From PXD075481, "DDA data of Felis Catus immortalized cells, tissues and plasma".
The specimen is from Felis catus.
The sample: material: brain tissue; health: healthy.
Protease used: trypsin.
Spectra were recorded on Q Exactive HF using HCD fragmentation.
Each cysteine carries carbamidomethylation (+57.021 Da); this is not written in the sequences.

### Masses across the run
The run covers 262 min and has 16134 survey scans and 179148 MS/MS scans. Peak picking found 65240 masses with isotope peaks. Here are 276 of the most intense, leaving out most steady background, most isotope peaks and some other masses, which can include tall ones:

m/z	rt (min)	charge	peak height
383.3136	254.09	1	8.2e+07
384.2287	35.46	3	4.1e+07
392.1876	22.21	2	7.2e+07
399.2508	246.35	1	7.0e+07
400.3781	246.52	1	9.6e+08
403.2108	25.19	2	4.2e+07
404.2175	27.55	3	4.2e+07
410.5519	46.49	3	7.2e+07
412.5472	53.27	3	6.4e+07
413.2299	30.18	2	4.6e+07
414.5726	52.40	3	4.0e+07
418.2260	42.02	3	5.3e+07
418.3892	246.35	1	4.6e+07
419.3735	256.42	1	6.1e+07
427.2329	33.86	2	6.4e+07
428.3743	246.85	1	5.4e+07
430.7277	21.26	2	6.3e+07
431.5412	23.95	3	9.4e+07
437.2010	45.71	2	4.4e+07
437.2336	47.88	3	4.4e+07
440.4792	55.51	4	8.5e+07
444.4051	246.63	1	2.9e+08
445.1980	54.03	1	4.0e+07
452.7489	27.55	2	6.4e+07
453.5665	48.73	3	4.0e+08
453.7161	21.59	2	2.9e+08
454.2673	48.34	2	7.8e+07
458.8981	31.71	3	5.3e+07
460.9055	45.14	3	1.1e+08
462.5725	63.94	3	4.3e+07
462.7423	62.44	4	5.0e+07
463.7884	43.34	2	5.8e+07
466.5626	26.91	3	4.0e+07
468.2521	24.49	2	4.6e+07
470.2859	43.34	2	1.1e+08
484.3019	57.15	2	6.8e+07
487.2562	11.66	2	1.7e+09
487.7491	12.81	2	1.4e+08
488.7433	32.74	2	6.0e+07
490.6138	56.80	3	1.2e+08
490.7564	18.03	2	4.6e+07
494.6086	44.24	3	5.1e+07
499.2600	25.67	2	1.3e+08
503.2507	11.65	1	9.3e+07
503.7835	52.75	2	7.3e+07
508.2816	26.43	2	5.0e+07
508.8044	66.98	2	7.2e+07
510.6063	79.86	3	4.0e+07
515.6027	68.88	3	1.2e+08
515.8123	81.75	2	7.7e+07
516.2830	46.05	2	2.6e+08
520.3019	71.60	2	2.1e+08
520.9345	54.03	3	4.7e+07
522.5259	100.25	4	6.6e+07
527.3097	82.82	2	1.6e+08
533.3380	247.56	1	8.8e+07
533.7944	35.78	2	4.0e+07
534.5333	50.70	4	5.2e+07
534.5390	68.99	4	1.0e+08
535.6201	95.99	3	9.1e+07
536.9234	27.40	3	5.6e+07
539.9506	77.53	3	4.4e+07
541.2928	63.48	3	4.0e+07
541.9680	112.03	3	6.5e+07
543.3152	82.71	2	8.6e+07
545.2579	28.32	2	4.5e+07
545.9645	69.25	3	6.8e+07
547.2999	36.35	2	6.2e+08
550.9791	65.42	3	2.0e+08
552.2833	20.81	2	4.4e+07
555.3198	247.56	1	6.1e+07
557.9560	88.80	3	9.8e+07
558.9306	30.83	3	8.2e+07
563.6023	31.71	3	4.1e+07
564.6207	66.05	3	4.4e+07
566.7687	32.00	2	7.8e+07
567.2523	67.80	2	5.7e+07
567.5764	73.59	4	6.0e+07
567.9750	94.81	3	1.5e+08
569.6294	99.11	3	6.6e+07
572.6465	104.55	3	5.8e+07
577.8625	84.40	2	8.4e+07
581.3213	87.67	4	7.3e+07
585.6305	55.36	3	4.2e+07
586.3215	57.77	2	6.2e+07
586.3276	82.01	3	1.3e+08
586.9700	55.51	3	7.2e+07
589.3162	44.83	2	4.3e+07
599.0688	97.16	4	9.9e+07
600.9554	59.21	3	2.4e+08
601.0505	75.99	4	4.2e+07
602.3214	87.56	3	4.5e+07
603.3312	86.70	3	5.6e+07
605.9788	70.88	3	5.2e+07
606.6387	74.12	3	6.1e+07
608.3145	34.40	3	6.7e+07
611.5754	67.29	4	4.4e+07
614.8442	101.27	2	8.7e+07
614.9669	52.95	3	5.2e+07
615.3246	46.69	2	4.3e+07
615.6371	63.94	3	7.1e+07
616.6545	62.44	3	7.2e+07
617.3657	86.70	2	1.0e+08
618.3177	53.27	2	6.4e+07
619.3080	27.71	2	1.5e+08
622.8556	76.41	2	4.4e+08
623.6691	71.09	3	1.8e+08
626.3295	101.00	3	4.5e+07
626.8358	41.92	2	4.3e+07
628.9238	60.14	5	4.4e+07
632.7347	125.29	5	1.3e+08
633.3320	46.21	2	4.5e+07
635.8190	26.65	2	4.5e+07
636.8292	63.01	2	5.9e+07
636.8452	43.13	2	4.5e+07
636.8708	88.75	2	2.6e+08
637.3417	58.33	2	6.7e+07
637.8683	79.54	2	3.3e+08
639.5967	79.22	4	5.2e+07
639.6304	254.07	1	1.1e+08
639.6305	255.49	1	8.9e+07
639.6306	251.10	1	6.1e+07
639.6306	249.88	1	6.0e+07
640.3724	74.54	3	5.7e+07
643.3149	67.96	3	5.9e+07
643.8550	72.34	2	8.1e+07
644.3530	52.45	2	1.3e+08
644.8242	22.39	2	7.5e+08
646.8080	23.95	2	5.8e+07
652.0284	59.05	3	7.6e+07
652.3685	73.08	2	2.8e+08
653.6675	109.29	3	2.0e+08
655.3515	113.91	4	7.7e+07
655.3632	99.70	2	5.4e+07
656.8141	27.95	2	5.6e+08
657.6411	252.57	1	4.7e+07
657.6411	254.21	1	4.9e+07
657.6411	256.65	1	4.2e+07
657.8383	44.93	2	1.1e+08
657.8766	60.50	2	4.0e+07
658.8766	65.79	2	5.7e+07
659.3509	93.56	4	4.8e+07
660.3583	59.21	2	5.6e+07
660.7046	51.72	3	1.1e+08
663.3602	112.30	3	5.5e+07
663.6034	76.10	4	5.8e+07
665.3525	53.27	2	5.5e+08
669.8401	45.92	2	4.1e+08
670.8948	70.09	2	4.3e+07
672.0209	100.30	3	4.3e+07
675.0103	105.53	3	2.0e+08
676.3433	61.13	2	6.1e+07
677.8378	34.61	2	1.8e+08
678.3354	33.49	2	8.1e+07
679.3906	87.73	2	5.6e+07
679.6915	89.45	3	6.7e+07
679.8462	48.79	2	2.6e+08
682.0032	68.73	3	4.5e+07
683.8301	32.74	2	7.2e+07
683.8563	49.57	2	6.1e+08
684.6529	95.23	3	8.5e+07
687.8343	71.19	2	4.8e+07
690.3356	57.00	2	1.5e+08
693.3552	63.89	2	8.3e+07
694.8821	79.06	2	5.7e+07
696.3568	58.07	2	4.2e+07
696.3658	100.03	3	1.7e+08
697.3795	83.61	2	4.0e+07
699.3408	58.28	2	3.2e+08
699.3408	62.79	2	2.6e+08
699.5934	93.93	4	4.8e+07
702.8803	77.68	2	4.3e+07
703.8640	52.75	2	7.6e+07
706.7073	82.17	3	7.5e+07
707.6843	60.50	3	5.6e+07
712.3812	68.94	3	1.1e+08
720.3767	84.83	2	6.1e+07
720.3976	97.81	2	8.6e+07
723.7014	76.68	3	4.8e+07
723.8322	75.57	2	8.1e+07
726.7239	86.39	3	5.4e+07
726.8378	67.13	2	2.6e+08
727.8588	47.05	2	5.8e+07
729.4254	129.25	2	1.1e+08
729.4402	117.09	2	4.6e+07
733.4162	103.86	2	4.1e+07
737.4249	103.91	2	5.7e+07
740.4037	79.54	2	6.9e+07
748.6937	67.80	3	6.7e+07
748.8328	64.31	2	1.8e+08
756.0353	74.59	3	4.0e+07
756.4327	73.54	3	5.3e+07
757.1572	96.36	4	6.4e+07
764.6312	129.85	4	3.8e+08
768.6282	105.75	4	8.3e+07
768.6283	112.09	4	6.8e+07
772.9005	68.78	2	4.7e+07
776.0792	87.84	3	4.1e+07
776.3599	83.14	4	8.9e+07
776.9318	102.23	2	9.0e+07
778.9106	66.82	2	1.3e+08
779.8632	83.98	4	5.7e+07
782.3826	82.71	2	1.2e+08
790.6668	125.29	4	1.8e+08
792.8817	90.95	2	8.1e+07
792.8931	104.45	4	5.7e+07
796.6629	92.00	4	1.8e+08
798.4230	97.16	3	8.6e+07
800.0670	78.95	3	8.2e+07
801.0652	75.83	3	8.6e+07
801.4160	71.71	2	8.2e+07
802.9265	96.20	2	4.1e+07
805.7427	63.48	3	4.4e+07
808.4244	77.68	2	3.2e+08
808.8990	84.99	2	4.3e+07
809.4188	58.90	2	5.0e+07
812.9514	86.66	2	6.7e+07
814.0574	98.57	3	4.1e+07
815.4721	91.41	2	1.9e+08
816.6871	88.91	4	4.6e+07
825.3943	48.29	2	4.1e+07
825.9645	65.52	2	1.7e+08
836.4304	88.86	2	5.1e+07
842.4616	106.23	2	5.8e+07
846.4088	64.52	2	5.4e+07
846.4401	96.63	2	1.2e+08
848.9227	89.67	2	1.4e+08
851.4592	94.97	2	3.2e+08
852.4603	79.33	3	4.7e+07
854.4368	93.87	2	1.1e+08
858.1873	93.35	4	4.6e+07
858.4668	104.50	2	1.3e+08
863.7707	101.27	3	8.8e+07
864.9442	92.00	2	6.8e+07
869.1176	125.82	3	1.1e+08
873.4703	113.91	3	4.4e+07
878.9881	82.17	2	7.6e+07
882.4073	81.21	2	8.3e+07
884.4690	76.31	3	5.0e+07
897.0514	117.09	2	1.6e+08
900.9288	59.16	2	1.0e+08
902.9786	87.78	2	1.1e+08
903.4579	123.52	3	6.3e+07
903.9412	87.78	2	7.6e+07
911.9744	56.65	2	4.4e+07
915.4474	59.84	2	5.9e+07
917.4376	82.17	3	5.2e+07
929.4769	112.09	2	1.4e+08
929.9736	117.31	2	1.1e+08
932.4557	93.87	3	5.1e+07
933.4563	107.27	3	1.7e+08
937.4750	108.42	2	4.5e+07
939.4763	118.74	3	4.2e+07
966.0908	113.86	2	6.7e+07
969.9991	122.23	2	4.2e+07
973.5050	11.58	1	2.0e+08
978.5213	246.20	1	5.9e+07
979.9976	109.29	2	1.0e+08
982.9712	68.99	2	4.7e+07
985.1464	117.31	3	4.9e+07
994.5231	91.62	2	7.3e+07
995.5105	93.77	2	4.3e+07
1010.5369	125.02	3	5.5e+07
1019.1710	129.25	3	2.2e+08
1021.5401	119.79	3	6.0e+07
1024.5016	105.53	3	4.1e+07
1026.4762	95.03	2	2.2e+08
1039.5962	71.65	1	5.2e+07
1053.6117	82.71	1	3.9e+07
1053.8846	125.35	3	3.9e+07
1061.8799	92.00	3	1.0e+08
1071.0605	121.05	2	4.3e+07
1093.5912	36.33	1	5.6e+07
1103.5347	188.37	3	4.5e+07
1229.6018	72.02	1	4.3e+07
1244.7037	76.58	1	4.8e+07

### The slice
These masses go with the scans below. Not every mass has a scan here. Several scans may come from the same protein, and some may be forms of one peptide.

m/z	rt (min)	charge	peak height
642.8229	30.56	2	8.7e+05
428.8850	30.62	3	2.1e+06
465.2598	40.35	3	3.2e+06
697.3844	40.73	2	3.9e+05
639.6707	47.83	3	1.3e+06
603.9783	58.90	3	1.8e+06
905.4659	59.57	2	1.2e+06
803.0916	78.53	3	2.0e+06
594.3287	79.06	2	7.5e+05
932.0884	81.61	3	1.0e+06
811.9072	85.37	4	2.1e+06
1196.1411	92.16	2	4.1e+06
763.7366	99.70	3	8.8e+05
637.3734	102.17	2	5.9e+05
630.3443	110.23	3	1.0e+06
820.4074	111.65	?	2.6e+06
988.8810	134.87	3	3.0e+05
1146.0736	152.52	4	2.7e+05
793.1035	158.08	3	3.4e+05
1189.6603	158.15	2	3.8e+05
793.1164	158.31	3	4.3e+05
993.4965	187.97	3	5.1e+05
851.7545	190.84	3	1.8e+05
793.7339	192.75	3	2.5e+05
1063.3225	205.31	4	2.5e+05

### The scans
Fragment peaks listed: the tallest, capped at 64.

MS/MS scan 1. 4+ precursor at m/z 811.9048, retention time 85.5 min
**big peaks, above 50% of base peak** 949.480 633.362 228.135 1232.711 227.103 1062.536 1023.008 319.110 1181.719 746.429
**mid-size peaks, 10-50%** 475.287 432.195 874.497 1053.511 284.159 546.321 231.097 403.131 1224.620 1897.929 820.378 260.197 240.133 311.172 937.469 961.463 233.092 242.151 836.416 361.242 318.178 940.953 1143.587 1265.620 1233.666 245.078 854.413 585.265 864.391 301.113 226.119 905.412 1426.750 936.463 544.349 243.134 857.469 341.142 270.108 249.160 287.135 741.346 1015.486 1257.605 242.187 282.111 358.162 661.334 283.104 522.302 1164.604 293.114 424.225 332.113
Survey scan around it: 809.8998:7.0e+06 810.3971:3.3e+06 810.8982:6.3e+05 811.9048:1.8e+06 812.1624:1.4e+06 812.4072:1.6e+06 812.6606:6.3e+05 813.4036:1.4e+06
Marked peaks: 260.197 y2+ +LK | 361.242 y3+ +T | 475.287 y4+ +N | 546.321 y5+ +A | 633.362 y6+ +S | 746.429 y7+ +L | 874.497 y8+ +Q | 1426.750 y14+ | 836.416 y16++ +NM | 1897.929 y18+ +PE | 949.480 y18++ | 1023.008 y19++ +F | 1143.587 y21++ +LK | 1265.620 y23++ +ED | 1015.486 y28+++ | 242.187 y2-H2O+ | 857.469 y8-NH3+ | 940.953 y18-NH3++ | 284.159 b3-H2O+ | 283.104 internal EGN-H2O | 287.135 internal ANT | 301.113 internal EGN | 341.142 internal PEN
Proposed peptide: LSTEGNLEDLKFPENMGHGSTIQLSANTLK 90%
Source protein: Adhesion G protein-coupled receptor L3 (ADGRL3, A0ABI7W3K0)

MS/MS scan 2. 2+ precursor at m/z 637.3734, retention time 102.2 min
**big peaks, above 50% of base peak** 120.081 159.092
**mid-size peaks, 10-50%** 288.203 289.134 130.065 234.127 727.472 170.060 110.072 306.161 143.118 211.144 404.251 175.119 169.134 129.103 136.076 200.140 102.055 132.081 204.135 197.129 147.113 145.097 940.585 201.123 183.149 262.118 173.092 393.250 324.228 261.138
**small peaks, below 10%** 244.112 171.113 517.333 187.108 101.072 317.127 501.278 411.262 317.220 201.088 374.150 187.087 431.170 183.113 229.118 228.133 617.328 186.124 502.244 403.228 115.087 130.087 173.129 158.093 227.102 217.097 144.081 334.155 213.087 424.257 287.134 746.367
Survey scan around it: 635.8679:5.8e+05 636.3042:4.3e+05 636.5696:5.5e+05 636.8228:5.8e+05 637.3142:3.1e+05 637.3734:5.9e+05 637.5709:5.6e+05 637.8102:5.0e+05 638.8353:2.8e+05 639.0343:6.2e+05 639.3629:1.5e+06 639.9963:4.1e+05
Marked peaks: 147.113 y1+ +K | 204.135 y2+ +G | 317.220 y3+ +L | 404.251 y4+ +S | 517.333 y5+ +I | 727.472 y7+ +PL | 940.585 y10+ +GGV | 334.155 b2+ +WF | 129.103 y1-H2O+ | 130.087 y1-NH3+ | 186.124 y2-H2O+ | 187.108 y2-NH3+ | 306.161 a2+ | 262.118 internal FGG | 324.228 internal PLI | 411.262 internal PLIS | 120.081 F immonium | 159.092 W immonium
Proposed peptide: WFGGVPLISLGK 99%
Source protein: NADH dehydrogenase [ubiquinone] 1 alpha subcomplex subunit 9, mitochondrial (NDUFA9, A0ABI7ZGA4)

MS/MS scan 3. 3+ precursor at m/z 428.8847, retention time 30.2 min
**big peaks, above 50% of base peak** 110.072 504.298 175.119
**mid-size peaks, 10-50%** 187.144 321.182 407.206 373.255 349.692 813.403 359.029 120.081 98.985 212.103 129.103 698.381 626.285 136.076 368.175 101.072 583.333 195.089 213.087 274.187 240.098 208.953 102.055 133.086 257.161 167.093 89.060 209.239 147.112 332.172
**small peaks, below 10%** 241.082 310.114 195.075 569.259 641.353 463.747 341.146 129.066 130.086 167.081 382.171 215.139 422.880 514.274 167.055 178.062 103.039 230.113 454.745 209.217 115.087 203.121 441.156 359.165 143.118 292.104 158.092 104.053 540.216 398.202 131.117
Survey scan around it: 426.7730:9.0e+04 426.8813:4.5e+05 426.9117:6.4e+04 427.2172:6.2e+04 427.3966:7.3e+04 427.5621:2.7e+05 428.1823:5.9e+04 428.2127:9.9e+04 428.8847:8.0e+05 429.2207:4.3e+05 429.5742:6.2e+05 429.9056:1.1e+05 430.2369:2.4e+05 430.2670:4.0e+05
Marked peaks: 175.119 y1+ +R | 274.187 y2+ +V | 373.255 y3+ +V | 504.298 y4+ +M | 641.353 y5+ +H | 321.182 y5++ | 698.381 y6+ +G | 349.692 y6++ | 813.403 y7+ +D | 407.206 y7++ | 463.747 y8++ +L | 514.274 y9++ +T | 158.092 y1-NH3+ | 257.161 y2-NH3+ | 398.202 y7-H2O++ | 454.745 y8-H2O++ | 240.098 b2-H2O+ | 241.082 b2-NH3+ | 341.146 b3-H2O+ | 569.259 b5-H2O+ | 626.285 b6-H2O+ | 382.171 b7-H2O++ | 101.072 a1+ | 230.113 a2+ | 422.880 prec-H2O+++ | 167.093 internal GH-CO | 187.144 internal TL-CO | 195.089 internal GH | 215.139 internal TL | 310.114 internal DGH | 368.175 internal HMV | 441.156 internal DGHM | 102.055 E immonium | 104.053 M immonium | 110.072 H immonium
Proposed peptide: QETLDGHMVVR 99%
Source protein: Neural cell adhesion molecule 1 (NCAM1, A0ABI7ZJP6)

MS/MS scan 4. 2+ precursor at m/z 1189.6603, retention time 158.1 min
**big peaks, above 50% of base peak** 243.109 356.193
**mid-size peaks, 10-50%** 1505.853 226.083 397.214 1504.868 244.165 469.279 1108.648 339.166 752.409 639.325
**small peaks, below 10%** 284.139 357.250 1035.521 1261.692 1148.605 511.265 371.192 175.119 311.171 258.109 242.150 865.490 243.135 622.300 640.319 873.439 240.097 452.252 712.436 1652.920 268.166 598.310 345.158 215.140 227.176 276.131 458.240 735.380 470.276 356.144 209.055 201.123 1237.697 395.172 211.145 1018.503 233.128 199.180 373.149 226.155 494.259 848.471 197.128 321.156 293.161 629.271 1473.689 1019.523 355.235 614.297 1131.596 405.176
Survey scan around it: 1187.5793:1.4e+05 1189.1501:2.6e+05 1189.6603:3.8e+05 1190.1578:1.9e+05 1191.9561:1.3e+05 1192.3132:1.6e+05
Marked peaks: 244.165 y2+ +PK | 357.250 y3+ +L | 712.436 y6+ +NQI | 1108.648 y9+ +PWL | 1237.697 y10+ +E | 1504.868 y13+ +PGI | 243.109 b2+ +NQ | 356.193 b3+ +L | 469.279 b4+ +I | 598.310 b5+ +E | 873.439 b7+ +QF | 226.155 y2-H2O+ | 226.083 b2-NH3+ | 339.166 b3-NH3+ | 452.252 b4-NH3+ | 199.180 internal LI-CO | 211.145 internal LP | 215.140 internal IE-CO | 227.176 internal LI | 240.097 internal EQ-H2O | 242.150 internal QL | 243.135 internal IE | 258.109 internal EQ | 268.166 internal PGI | 284.139 internal PW | 355.235 internal QLI | 371.192 internal IEQ | 405.176 internal EQF | 494.259 internal PGIEP | 511.265 internal PWLN | 639.325 internal PWLNQ | 752.409 internal PWLNQI
Proposed peptide: NQLIEQFPGIEPWLNQILPK via the M+1 peak 99%
Source protein: Malignant T-cell-amplified sequence (MCTS1, A0ABI7XMZ8)

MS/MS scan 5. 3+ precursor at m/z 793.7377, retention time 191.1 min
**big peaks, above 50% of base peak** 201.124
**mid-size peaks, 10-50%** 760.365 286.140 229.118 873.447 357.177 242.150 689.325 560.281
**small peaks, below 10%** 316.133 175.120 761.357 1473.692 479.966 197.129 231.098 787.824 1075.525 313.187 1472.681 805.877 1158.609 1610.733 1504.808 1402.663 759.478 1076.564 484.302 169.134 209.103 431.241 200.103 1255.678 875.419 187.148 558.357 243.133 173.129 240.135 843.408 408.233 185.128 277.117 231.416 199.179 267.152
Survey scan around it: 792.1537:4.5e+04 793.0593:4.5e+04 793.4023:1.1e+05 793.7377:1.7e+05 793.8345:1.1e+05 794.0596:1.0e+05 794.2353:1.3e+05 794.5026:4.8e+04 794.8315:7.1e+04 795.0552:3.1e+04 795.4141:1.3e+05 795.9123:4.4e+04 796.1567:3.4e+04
Marked peaks: none made
Proposed peptide: no reliable match

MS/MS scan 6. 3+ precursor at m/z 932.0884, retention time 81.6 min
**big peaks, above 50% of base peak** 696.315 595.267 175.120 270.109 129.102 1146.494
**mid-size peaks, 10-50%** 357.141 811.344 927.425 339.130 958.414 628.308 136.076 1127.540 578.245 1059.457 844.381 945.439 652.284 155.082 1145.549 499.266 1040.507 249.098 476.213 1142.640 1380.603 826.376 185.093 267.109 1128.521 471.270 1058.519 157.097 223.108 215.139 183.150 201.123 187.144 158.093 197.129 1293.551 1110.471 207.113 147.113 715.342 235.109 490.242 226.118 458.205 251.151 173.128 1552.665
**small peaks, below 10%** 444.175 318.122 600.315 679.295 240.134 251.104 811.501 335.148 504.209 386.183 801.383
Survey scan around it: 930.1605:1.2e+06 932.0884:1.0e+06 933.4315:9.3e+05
Marked peaks: 175.120 y1+ +R | 335.148 y2+ +C | 595.267 y4+ +PY | 696.315 y5+ +T | 811.344 y6+ +D | 958.414 y7+ +F | 1059.457 y8+ +T | 1146.494 y9+ +S | 1293.551 y10+ +F | 1380.603 y11+ +S | 1552.665 y13+ +GD | 215.139 b2+ +IT | 499.266 b4+ +FH | 628.308 b5+ +E | 715.342 b6+ +S | 844.381 b7+ +E | 945.439 b8+ +T | 1058.519 b9+ +L | 1145.549 b10+ +S | 158.093 y1-NH3+ | 318.122 y2-NH3+ | 578.245 y4-NH3+ | 679.295 y5-NH3+ | 197.129 b2-H2O+ | 826.376 b7-H2O+ | 927.425 b8-H2O+ | 1040.507 b9-H2O+ | 1127.540 b10-H2O+ | 187.144 a2+ | 471.270 a4+ | 600.315 a5+ | 155.082 internal PG | 157.097 internal SP-CO | 173.128 internal LS-CO | 185.093 internal SP | 201.123 internal LS | 207.113 internal SF-CO | 235.109 internal SF | 249.098 internal HE-H2O | 267.109 internal HE | 270.109 internal PGD | 357.141 internal SPGD | 386.183 internal TFH | 504.209 internal PGDSF | 136.076 Y immonium
Proposed peptide: ITFHESETLSPGDSFSTFDTPYCR 99%
Source protein: Omega-amidase NIT2 (NIT2, A0ABI7X8I0)

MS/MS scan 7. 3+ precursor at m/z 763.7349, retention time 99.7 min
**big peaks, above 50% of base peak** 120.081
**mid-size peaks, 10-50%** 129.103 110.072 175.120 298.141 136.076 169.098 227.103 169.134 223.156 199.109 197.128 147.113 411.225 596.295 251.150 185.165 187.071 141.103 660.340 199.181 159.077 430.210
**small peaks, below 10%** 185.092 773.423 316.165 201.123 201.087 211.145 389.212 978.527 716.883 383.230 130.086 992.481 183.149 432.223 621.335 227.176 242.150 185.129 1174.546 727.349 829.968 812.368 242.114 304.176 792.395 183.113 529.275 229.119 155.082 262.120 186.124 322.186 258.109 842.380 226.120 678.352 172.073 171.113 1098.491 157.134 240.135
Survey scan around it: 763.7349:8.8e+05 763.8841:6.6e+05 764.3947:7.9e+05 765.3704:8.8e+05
Marked peaks: 175.120 y1+ +R | 596.295 y10++ | 660.340 y11++ +K | 716.883 y12++ +I | 773.423 y13++ +I | 829.968 y14++ +I | 978.527 y17++ +PEA | 187.071 b2+ +DA | 1174.546 y10-NH3+ | 159.077 a2+ | 298.141 internal PEA | 316.165 internal AFP | 411.225 internal PEAI | 120.081 F immonium
Proposed peptide: DAFPEAIIIKPSDIFGREDR 90%
Source protein: NADH dehydrogenase [ubiquinone] 1 alpha subcomplex subunit 9, mitochondrial (NDUFA9, A0ABI7ZGA4)

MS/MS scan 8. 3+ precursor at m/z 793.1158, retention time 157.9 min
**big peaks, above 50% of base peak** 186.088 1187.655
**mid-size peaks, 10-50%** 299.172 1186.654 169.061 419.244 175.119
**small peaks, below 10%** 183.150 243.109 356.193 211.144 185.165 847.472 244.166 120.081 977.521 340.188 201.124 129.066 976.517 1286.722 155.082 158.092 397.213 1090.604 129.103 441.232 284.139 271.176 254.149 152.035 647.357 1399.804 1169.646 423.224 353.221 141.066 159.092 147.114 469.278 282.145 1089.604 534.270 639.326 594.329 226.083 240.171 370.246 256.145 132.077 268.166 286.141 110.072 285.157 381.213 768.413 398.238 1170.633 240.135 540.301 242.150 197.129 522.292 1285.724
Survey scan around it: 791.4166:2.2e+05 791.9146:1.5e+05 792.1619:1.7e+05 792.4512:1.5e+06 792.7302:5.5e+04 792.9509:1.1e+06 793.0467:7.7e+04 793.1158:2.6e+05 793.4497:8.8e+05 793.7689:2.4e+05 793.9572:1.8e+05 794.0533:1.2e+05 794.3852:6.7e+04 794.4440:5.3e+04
Marked peaks: 147.114 y1+ +K | 244.166 y2+ +P | 243.109 b2+ +NQ | 356.193 b3+ +L | 469.278 b4+ +I | 129.103 y1-H2O+ | 226.083 b2-NH3+ | 120.081 F immonium | 159.092 W immonium
Proposed peptide: NQLIEQFPGIEPWLNQILPK 55%; else QLGLLGTVWGRLPEERNGRPK via the M+1 peak 20%
Source protein: Malignant T-cell-amplified sequence (MCTS1, A0ABI7XMZ8), if the peptide is right
Another precursor seems to contribute: GQLVPLETVLDMLR [z=2] - 175.119 y1+ | 186.088 b2+ | 299.172 b3+ | 398.238 b4+ | 419.244 y3+ | 534.270 y4+ | 647.357 y5+ | 847.472 y7+ | 976.517 y8+ | 1089.604 y9+ | 1186.654 y10+ | 1285.724 y11+

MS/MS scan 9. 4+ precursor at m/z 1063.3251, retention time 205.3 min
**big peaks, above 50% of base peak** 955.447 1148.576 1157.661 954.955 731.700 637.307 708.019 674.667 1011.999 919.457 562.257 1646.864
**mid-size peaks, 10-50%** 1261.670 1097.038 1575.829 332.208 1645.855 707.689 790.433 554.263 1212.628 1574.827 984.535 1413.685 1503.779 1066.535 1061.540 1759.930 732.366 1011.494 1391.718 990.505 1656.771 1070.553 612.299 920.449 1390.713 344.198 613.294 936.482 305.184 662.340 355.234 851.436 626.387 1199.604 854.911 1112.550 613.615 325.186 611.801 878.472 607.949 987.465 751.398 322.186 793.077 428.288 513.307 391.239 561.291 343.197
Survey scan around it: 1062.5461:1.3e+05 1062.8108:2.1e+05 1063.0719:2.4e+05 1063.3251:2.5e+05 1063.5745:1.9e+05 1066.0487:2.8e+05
Marked peaks: 305.184 y3+ +SAK | 662.340 y6+ +DLE | 790.433 y7+ +K | 990.505 y9+ +AE | 1148.576 y11+ +GT | 1261.670 y12+ +L | 1390.713 y13+ +E | 1503.779 y14+ +L | 1574.827 y15+ +A | 1645.855 y16+ +A | 562.257 b10++ | 611.801 b11++ +V | 854.911 b15++ | 613.294 b16+++ +E | 954.955 b17++ +A | 1011.494 b18++ +L | 674.667 b18+++ | 707.689 b19+++ +V | 332.208 b3-H2O+ | 343.197 internal LGTA | 344.198 internal VIM | 355.234 internal ALVA | 612.299 b11++ M+1 | 708.019 b19+++ M+1 | 1011.999 b18++ M+1 | 1391.718 y13+ M+1 | 1575.829 y15+ M+1 | 1646.864 y16+ M+1
Proposed peptide: HLVTM[+15.9949]ATSEHVIMQNEALVALALIAALELGTAEKDLESAK via the M+3 peak 60%; else HLVTM[+15.9949]ATSEHVIMQN[+0.9840]EALVALALIAALELGTAEKDLESAK via the M+2 peak 15%; else HLVTMATSEHVIM[+15.9949]QNEALVALALIAALELGTAEKDLESAK via the M+3 peak 5%
Source protein: Rap1 GTPase-GDP dissociation stimulator 1 (RAP1GDS1, A0ABI7Y9G1)

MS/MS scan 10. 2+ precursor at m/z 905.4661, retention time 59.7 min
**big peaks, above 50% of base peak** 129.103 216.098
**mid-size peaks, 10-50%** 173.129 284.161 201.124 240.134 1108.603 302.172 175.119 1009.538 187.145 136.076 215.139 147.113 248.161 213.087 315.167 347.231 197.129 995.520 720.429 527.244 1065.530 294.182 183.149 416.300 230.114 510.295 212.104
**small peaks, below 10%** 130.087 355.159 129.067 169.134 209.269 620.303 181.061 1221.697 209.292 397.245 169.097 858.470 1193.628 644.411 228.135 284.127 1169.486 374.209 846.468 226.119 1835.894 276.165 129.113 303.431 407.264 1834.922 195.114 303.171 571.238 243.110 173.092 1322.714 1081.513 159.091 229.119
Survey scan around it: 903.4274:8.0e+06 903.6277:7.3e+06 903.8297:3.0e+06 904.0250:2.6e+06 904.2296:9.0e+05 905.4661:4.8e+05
Marked peaks: 175.119 y1+ +R | 416.300 y3+ +LK | 644.411 y5+ +ID | 846.468 y7+ +SD | 1009.538 y8+ +Y | 1108.603 y9+ +V | 1221.697 y10+ +I | 129.067 b2+ +AG | 230.114 b3+ +T | 212.104 b3-H2O+ | 571.238 b6-H2O+ | 129.113 R immonium | 136.076 Y immonium
Proposed peptide: AGTEETIVYSDIDLKR 99%
Source protein: Omega-amidase NIT2 (NIT2, A0ABI7X8I0)

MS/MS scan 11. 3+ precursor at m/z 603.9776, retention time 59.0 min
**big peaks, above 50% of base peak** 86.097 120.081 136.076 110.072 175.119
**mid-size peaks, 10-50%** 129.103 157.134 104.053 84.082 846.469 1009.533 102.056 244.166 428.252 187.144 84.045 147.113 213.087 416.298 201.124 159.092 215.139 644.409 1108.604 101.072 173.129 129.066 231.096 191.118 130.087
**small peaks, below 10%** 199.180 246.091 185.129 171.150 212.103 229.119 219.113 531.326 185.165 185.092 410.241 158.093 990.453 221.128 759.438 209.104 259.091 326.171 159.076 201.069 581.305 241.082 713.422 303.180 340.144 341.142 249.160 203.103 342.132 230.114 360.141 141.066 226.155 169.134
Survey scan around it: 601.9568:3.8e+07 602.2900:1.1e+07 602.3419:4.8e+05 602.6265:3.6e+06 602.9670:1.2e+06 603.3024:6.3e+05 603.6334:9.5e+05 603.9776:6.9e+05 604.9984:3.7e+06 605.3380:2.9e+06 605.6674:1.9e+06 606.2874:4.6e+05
The same neutral mass as scan 10, at another charge. Recurring here: that scan's b2+, b3+, y1+, y3+, y5+, y7+, y8+ and y9+.
Marked peaks: 175.119 y1+ +R | 416.298 y3+ +LK | 531.326 y4+ +D | 644.409 y5+ +I | 759.438 y6+ +D | 846.469 y7+ +S | 1009.533 y8+ +Y | 1108.604 y9+ +V | 129.066 b2+ +AG | 230.114 b3+ +T | 158.093 y1-NH3+ | 212.103 b3-H2O+ | 341.142 b4-H2O+ | 101.072 a2+ | 342.132 internal TEE-H2O | 360.141 internal TEE | 84.045 E-H2O immonium | 84.082 K-NH3 immonium | 86.097 L/I immonium | 102.056 E immonium | 136.076 Y immonium
Proposed peptide: AGTEETIVYSDIDLKR 99%
Source protein: Omega-amidase NIT2 (NIT2, A0ABI7X8I0)

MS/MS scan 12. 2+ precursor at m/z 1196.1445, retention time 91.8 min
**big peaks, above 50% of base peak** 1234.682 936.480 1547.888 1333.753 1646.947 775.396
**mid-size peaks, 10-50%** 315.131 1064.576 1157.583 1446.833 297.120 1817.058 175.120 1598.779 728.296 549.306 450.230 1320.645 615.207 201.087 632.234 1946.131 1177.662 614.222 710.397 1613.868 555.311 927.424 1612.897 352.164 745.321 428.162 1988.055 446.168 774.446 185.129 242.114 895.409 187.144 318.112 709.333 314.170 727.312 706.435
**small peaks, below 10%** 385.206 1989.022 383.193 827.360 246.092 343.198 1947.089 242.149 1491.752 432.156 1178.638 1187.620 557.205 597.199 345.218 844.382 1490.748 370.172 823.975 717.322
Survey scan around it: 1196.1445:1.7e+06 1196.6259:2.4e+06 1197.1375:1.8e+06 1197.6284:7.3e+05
Marked peaks: 175.120 y1+ +R | 936.480 y8+ | 1064.576 y9+ +K | 1177.662 y10+ +L | 1234.682 y11+ +G | 1333.753 y12+ +V | 1446.833 y13+ +I | 1547.888 y14+ +T | 774.446 y14++ | 1646.947 y15+ +V | 823.975 y15++ | 1817.058 y17+ +GI | 201.087 b2+ +EA | 315.131 b3+ +N | 446.168 b4+ +M | 632.234 b6+ +EG | 745.321 b7+ +I | 844.382 b8+ +V | 1157.583 b11+ +TIV | 297.120 b3-H2O+ | 428.162 b4-H2O+ | 557.205 b5-H2O+ | 614.222 b6-H2O+ | 615.207 b6-NH3+ | 727.312 b7-H2O+ | 728.296 b7-NH3+ | 827.360 b8-NH3+ | 927.424 b9-H2O+ | 717.322 a7+ | 1187.620 prec-NH3++ | 246.092 internal NM | 318.112 internal MEG | 432.156 internal NMEG
Proposed peptide: EANMEGIVTIVGLKPETTYAVR 99%
Source protein: Neural cell adhesion molecule 1 (NCAM1, A0ABI7ZJP6)

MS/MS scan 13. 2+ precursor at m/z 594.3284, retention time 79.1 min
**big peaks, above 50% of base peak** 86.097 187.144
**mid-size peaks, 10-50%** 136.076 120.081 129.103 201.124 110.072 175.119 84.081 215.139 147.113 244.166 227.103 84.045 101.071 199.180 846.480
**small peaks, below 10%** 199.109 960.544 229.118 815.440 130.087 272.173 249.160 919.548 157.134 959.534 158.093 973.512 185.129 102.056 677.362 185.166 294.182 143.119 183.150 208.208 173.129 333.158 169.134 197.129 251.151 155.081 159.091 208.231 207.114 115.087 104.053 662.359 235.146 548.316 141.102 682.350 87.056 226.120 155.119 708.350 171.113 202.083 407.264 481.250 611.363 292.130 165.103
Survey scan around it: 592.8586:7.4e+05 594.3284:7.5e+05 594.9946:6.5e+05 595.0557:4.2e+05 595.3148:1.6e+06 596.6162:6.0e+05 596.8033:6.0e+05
Marked peaks: 147.113 y1+ +K | 294.182 y2+ +F | 407.264 y3+ +I | 611.363 y5+ +GF | 973.512 y8+ +AYQ | 215.139 b2+ +TL | 129.103 y1-H2O+ | 130.087 y1-NH3+ | 197.129 b2-H2O+ | 187.144 a2+ | 157.134 internal LA-CO | 185.129 internal LA | 292.130 internal YQ | 333.158 internal QGF | 84.045 Q-NH3 immonium | 84.081 K-NH3 immonium | 86.097 L/I immonium | 101.071 Q immonium | 120.081 F immonium | 136.076 Y immonium
Proposed peptide: TLAYQGFIFK 95%
Source protein: Exonuclease domain-containing protein (ERI3, A0ABI7ZPC0)

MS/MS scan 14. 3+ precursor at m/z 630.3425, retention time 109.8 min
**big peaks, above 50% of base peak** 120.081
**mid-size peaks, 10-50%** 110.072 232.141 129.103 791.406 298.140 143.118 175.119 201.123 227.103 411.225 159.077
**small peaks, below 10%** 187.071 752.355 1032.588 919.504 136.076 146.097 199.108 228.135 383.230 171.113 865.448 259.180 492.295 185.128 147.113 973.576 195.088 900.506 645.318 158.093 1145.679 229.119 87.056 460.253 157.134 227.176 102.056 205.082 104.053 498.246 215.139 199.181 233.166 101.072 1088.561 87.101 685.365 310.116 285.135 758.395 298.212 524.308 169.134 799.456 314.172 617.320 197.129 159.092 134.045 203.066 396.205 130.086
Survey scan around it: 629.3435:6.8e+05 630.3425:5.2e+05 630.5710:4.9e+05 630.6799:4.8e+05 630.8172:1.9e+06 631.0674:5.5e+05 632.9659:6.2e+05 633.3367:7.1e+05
Relative to scan 7, the neutral mass is about 400.18 Da lighter. The peaks in common include that scan's b2+ and y1+. Moved by the same mass, divided by the ion's charge: scan 7's y10++ to 396.205 (y7++ here), y11++ to 460.253 (y8++ here).
Marked peaks: 175.119 y1+ +R | 232.141 y2+ +G | 492.295 y4+ +IF | 791.406 y7+ +PSD | 396.205 y7++ | 919.504 y8+ +K | 460.253 y8++ | 1032.588 y9+ +I | 1145.679 y10+ +I | 187.071 b2+ +DA | 158.093 y1-NH3+ | 159.077 a2+ | 298.140 internal PEA | 298.212 internal AII | 314.172 internal EAI | 411.225 internal PEAI | 524.308 internal PEAII | 102.056 E immonium | 120.081 F immonium
Proposed peptide: DAFPEAIIIKPSDIFGR 99%
Source protein: NADH dehydrogenase [ubiquinone] 1 alpha subcomplex subunit 9, mitochondrial (NDUFA9, A0ABI7ZGA4)
Another precursor seems to contribute: VNFHFILFNNVDGHLYELDGR [z=4] - 498.246 b4+ | 645.318 b5+ | 752.355 y6+ | 758.395 b6+ | 865.448 y7+

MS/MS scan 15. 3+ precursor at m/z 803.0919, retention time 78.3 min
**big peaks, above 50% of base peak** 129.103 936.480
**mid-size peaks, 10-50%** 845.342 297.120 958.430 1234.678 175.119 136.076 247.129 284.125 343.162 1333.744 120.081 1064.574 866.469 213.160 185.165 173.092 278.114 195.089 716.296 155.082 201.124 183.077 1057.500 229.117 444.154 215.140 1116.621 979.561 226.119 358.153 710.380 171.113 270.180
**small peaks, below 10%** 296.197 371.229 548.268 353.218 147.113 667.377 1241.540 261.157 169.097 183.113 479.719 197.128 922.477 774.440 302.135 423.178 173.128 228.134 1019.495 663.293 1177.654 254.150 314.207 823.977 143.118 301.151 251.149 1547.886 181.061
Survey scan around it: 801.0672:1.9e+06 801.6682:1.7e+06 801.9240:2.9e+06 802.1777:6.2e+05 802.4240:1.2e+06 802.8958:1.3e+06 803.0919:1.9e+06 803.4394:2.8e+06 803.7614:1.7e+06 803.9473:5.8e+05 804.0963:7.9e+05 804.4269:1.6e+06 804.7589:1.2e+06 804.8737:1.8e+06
Against scan 12, the neutral mass is about 15.98 Da heavier. Recurring here: that scan's y8+, y9+, y10+, y11+, y12+, y14+, y14++ and y15++.
Marked peaks: 175.119 y1+ +R | 710.380 y6+ | 936.480 y8+ +PE | 1064.574 y9+ +K | 1177.654 y10+ +L | 1234.678 y11+ +G | 1333.744 y12+ +V | 667.377 y12++ | 1547.886 y14+ +TI | 774.440 y14++ | 823.977 y15++ +V | 183.077 b2-H2O+ | 297.120 b3-H2O+ | 444.154 b4-H2O+ | 173.092 a2+ | 270.180 internal GIV | 296.197 internal IVT-H2O | 314.207 internal IVT | 371.229 internal GIVT | 663.293 internal PETTYA | 136.076 Y immonium
Proposed peptide: EANM[+15.9949]EGIVTIVGLKPETTYAVR 90%
Source protein: Neural cell adhesion molecule 1 (NCAM1, A0ABI7ZJP6)

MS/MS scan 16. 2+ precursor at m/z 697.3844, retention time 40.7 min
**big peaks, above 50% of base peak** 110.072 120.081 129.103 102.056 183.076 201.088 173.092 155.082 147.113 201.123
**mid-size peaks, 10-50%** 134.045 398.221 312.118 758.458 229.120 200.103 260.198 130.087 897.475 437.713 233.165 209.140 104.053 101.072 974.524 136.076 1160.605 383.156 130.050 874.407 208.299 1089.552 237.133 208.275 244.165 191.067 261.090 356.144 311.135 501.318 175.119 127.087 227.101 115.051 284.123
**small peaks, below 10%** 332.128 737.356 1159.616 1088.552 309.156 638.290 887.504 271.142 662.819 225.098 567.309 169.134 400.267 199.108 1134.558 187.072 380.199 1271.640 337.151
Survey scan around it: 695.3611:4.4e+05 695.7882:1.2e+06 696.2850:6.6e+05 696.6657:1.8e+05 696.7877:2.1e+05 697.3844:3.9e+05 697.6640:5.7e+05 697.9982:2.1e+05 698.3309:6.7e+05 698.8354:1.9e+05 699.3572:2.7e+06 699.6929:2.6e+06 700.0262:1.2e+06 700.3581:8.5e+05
Marked peaks: 147.113 y1+ +K | 260.198 y2+ +I | 897.475 y8+ | 567.309 y10++ +HV | 398.221 b3+ +FIH | 1134.558 b10+ | 129.103 y1-H2O+ | 130.087 y1-NH3+ | 233.165 a2+ | 110.072 H immonium | 120.081 F immonium
Proposed peptide: FIHVSHLNADIK 90%
Source protein: NADH dehydrogenase [ubiquinone] 1 alpha subcomplex subunit 9, mitochondrial (NDUFA9, A0ABI7ZGA4)

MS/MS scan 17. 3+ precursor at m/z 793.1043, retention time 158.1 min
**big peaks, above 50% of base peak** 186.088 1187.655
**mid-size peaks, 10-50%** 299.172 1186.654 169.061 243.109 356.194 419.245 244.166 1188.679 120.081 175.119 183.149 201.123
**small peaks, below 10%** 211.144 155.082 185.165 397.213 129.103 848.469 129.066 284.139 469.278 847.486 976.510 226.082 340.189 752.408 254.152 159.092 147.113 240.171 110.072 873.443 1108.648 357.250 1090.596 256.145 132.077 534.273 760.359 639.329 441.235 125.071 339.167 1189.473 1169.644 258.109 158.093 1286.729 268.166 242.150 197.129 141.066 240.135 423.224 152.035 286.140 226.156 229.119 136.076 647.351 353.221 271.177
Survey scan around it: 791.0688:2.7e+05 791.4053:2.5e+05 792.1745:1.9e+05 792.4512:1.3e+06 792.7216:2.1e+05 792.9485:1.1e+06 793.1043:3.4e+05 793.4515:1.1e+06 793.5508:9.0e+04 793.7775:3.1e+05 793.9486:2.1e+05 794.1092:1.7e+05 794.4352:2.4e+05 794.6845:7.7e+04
Marked peaks: 147.113 y1+ +K | 244.166 y2+ +P | 357.250 y3+ +L | 1108.648 y9+ | 243.109 b2+ +NQ | 356.194 b3+ +L | 469.278 b4+ +I | 873.443 b7+ +EQF | 129.103 y1-H2O+ | 226.156 y2-H2O+ | 226.082 b2-NH3+ | 339.167 b3-NH3+ | 120.081 F immonium | 159.092 W immonium
Proposed peptide: NQLIEQFPGIEPWLNQILPK 90%
Source protein: Malignant T-cell-amplified sequence (MCTS1, A0ABI7XMZ8)
Another precursor seems to contribute: GQLVPLETVLDMLR [z=2] - 175.119 y1+ | 186.088 b2+ | 299.172 b3+ | 419.245 y3+ | 534.273 y4+ | 647.351 y5+ | 976.510 y8+ | 1186.654 y10+

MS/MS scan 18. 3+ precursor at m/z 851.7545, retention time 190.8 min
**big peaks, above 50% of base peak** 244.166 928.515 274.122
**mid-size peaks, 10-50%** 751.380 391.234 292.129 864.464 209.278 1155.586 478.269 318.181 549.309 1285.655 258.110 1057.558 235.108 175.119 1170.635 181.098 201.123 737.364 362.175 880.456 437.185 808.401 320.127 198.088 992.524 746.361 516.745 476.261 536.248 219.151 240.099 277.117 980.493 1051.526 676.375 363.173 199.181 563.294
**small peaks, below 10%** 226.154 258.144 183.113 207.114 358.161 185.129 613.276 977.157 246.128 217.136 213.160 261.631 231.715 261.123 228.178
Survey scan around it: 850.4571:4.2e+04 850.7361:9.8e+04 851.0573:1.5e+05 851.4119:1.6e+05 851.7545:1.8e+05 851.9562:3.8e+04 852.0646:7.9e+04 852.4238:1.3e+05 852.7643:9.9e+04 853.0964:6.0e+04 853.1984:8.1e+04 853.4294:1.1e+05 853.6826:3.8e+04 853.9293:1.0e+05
Marked peaks: none made
Proposed peptide: none found
Part of the spectrum fits: LCYVALDFEQEMATAASSSSLEK [z=3] - 274.122 b2+ | 437.185 b3+ | 737.364 y7+ | 808.401 y8+ | 980.493 y10+ | 1051.526 y11+

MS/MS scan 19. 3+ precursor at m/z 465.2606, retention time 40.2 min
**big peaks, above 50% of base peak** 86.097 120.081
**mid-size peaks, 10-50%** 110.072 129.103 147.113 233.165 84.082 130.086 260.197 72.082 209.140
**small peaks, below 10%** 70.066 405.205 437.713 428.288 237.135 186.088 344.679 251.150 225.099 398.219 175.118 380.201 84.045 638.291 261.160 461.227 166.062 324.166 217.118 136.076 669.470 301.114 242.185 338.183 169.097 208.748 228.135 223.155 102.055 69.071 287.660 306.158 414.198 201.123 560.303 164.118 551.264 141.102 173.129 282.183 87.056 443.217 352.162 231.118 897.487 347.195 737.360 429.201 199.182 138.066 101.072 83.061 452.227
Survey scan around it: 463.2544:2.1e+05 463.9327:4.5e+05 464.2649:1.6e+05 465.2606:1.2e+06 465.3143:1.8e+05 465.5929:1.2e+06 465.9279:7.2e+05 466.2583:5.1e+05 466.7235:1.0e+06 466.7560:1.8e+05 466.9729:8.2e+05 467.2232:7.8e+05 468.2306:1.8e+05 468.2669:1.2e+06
The same neutral mass as scan 16, in a different charge state. Shared peaks include that scan's b3+, y1+, y2+ and y8+.
Marked peaks: 147.113 y1+ +K | 260.197 y2+ +I | 560.303 y5+ +NAD | 897.487 y8+ +SHL | 261.160 b2+ +FI | 398.219 b3+ +H | 129.103 y1-H2O+ | 130.086 y1-NH3+ | 242.185 y2-H2O+ | 233.165 a2+ | 186.088 internal NA | 209.140 internal HV-CO | 223.155 internal IH-CO | 225.099 internal SH | 228.135 internal LN | 237.135 internal HV | 251.150 internal IH | 301.114 internal NAD | 306.158 internal HVS-H2O | 324.166 internal HVS | 338.183 internal SHL | 414.198 internal LNAD | 452.227 internal SHLN | 461.227 internal HVSH | 72.082 V immonium | 84.082 K-NH3 immonium | 86.097 L/I immonium | 87.056 N immonium | 110.072 H immonium | 120.081 F immonium
Proposed peptide: FIHVSHLNADIK 99%
Source protein: NADH dehydrogenase [ubiquinone] 1 alpha subcomplex subunit 9, mitochondrial (NDUFA9, A0ABI7ZGA4)

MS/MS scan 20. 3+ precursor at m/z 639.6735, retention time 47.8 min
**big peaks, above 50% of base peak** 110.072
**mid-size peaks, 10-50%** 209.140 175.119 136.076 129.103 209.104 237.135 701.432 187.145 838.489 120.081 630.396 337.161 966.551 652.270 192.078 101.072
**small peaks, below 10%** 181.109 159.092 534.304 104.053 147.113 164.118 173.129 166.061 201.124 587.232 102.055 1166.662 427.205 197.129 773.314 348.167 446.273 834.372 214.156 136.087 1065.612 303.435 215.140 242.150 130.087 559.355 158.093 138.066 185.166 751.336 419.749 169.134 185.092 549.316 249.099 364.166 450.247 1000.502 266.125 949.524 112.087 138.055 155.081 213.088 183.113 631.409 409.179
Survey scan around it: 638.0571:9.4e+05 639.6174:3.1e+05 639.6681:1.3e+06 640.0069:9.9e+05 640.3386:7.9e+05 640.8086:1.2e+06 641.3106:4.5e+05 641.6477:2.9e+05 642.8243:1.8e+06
Marked peaks: 175.119 y1+ +R | 446.273 y4+ +SAL | 559.355 y5+ +L | 630.396 y6+ +A | 701.432 y7+ +A | 838.489 y8+ +H | 419.749 y8++ | 966.551 y9+ +Q | 1065.612 y10+ +V | 1166.662 y11+ +T | 237.135 b2+ +HV | 652.270 b6+ | 751.336 b7+ +V | 158.093 y1-NH3+ | 949.524 y9-NH3+ | 348.167 b3-H2O+ | 834.372 b8-H2O+ | 209.140 a2+ | 173.129 internal VT-CO | 183.113 internal VT-H2O | 201.124 internal VT | 266.125 internal QH | 101.072 Q immonium | 102.055 E immonium | 110.072 H immonium | 112.087 R-NH3 immonium
Proposed peptide: HVEDGNVTVQHAALSALR 99%
Source protein: Rap1 GTPase-GDP dissociation stimulator 1 (RAP1GDS1, A0ABI7Y9G1)
Another precursor seems to contribute: AHQLVMEGYNWCHDR [z=3] - 209.104 b2+ | 337.161 b3+ | 427.205 y3+ | 450.247 b4+ | 549.316 b5+ | 587.232 y4+ | 773.314 y5+

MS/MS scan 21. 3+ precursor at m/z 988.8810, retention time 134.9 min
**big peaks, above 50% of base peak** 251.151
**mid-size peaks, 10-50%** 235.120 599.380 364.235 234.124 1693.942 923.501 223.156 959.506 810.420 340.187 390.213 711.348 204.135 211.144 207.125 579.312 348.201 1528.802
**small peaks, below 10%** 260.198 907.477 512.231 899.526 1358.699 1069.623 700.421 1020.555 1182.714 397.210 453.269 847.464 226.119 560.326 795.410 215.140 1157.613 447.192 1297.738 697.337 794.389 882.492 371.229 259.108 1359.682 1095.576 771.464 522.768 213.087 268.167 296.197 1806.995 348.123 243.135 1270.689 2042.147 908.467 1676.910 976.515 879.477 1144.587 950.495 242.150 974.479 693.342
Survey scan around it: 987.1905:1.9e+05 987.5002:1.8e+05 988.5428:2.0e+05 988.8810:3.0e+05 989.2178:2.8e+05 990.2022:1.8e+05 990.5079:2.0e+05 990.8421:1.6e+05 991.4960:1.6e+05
Marked peaks: 260.198 y2+ +LK | 599.380 y5+ +PLE | 700.421 y6+ +T | 771.464 y7+ +A | 899.526 y8+ +Q | 1069.623 y10+ +GI | 1182.714 y11+ +L | 1297.738 y12+ +D | 1693.942 y16+ | 847.464 y16++ | 1806.995 y17+ +L | 251.151 b2+ +LH | 364.235 b3+ +I | 711.348 b6+ +TDM | 810.420 b7+ +V | 923.501 b8+ +L | 1020.555 b9+ +P | 1157.613 b10+ +H | 579.312 b10++ | 1270.689 b11+ +L | 976.515 b18++ | 371.229 y3-H2O+ | 882.492 y8-NH3+ | 1676.910 y16-NH3+ | 693.342 b6-H2O+ | 223.156 a2+ | 207.125 internal PH-CO | 211.144 internal LP | 215.140 internal IT | 235.120 internal PH | 242.150 internal IQ | 243.135 internal LE | 268.167 internal LPG | 340.187 internal PLE | 348.123 internal TDM | 348.201 internal LPH | 397.210 internal PGLE | 447.192 internal TDMV | 453.269 internal PLEL
Proposed peptide: LHITDMVLPHLPGLEDLGIQATPLELK via the M+1 peak 99%
Source protein: NADH dehydrogenase [ubiquinone] 1 alpha subcomplex subunit 9, mitochondrial (NDUFA9, A0ABI7ZGA4)

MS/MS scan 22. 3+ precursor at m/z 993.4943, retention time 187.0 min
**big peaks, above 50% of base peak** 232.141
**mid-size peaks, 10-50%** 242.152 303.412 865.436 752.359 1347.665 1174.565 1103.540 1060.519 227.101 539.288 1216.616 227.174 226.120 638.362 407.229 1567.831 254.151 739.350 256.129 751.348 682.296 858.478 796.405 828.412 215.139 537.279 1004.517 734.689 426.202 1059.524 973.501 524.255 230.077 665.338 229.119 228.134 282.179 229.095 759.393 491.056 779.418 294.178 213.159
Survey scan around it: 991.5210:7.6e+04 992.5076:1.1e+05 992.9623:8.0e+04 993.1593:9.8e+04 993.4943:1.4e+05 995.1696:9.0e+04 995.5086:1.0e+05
Marked peaks: none made
Proposed peptide: not identified

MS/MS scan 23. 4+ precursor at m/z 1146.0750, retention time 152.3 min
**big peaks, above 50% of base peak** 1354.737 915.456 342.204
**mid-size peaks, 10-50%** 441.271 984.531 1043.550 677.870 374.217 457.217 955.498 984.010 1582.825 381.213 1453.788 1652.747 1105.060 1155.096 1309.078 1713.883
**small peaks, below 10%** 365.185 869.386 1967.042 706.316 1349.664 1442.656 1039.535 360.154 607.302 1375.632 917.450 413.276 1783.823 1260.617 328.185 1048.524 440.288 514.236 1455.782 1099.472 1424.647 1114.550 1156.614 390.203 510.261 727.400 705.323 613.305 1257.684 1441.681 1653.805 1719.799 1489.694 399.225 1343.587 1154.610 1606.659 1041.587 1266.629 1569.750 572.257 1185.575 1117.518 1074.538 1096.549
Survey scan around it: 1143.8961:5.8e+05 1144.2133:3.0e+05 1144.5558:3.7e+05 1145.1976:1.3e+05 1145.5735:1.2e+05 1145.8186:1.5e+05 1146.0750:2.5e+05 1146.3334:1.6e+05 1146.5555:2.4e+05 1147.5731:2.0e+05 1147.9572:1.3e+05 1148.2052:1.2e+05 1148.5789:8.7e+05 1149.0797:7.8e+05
Marked peaks: 374.217 y3+ +QAR | 705.323 y6+ +SED | 915.456 y8+ +PL | 1043.550 y9+ +K | 1156.614 y10+ +L | 1257.684 y11+ +T | 1354.737 y12+ +P | 677.870 y12++ | 1453.788 y13+ +V | 727.400 y13++ | 1582.825 y14+ +E | 1713.883 y15+ +M | 955.498 y17++ +PV | 1967.042 y18+ +G | 984.010 y18++ | 1105.060 y20++ +NQ | 1154.610 y21++ +V | 342.204 b3+ +LVE | 441.271 b4+ +V | 1489.694 b13+ | 1783.823 b15+ +YM | 1039.535 y19-NH3++ | 1096.549 y20-NH3++ | 1375.632 b24-NH3++ | 413.276 a4+ | 328.185 internal VEV | 390.203 internal FEL | 440.288 internal PTLK | 706.316 internal PNEDHL
Proposed peptide: LVEVLDDPNEDHLYMVFELVNQGPVMEVPTLKPLSEDQAR via the M+2 peak 65%; else LVEVLDDPNEDHLYMVFELVN[+0.9840]QGPVMEVPTLKPLSEDQAR via the M+1 peak 15%; else LVEVLDDPNEDHLYMVFELVNQ[+0.9840]GPVMEVPTLKPLSEDQAR via the M+1 peak 5%
Source protein: calcium/calmodulin-dependent protein kinase (CAMKK2, A0ABI8AIP2)

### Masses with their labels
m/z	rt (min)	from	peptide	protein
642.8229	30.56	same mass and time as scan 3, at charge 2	QETLDGHMVVR	NCAM1
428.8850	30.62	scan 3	QETLDGHMVVR	NCAM1
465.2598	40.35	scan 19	FIHVSHLNADIK	NDUFA9
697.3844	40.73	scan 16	FIHVSHLNADIK	NDUFA9
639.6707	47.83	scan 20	HVEDGNVTVQHAALSALR	RAP1GDS1
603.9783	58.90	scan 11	AGTEETIVYSDIDLKR	NIT2
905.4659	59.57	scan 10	AGTEETIVYSDIDLKR	NIT2
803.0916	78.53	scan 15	EANM[+15.9949]EGIVTIVGLKPETTYAVR	NCAM1
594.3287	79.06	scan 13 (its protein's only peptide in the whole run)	TLAYQGFIFK	ERI3 (rests on one peptide)
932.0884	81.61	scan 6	ITFHESETLSPGDSFSTFDTPYCR	NIT2
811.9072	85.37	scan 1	LSTEGNLEDLKFPENMGHGSTIQLSANTLK	ADGRL3
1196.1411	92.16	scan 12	EANMEGIVTIVGLKPETTYAVR	NCAM1
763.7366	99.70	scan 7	DAFPEAIIIKPSDIFGREDR	NDUFA9
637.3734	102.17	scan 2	WFGGVPLISLGK	NDUFA9
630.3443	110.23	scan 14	DAFPEAIIIKPSDIFGR	NDUFA9
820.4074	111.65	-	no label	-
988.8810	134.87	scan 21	LHITDMVLPHLPGLEDLGIQATPLELK via the M+1 peak	NDUFA9
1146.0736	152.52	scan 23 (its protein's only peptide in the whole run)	LVEVLDDPNEDHLYMVFELVNQGPVMEVPTLKPLSEDQAR via the M+2 peak (uncertain)	CAMKK2 (rests on one peptide)
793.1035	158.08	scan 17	NQLIEQFPGIEPWLNQILPK	MCTS1
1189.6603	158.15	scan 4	NQLIEQFPGIEPWLNQILPK via the M+1 peak	MCTS1
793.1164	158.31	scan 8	NQLIEQFPGIEPWLNQILPK (uncertain)	MCTS1, if the peptide is right
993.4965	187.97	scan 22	no label	-
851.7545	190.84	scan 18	no label	-
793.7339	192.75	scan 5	no label	-
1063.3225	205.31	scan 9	HLVTM[+15.9949]ATSEHVIMQNEALVALALIAALELGTAEKDLESAK via the M+3 peak (modification uncertain)	RAP1GDS1

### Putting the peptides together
- Scans 2, 7, 14, 16, 19 and 21: 5 peptides of NADH dehydrogenase [ubiquinone] 1 alpha subcomplex subunit 9, mitochondrial (NDUFA9, A0ABI7ZGA4). These scans cover residues 170-181, 199-218, 228-239 and 328-354 of its 383 residues.
- Scans 3, 12 and 15: 2 peptides of Neural cell adhesion molecule 1 (NCAM1, A0ABI7ZJP6). These scans cover residues 361-371 and 563-584 of its 1125 residues.
- Scans 6, 10 and 11: 2 peptides of Omega-amidase NIT2 (NIT2, A0ABI7X8I0). These scans cover residues 122-145 and 233-248 of its 274 residues.
- Scans 9 and 20: 2 peptides of Rap1 GTPase-GDP dissociation stimulator 1 (RAP1GDS1, A0ABI7Y9G1). These scans cover residues 369-386 and 494-533 of its 607 residues.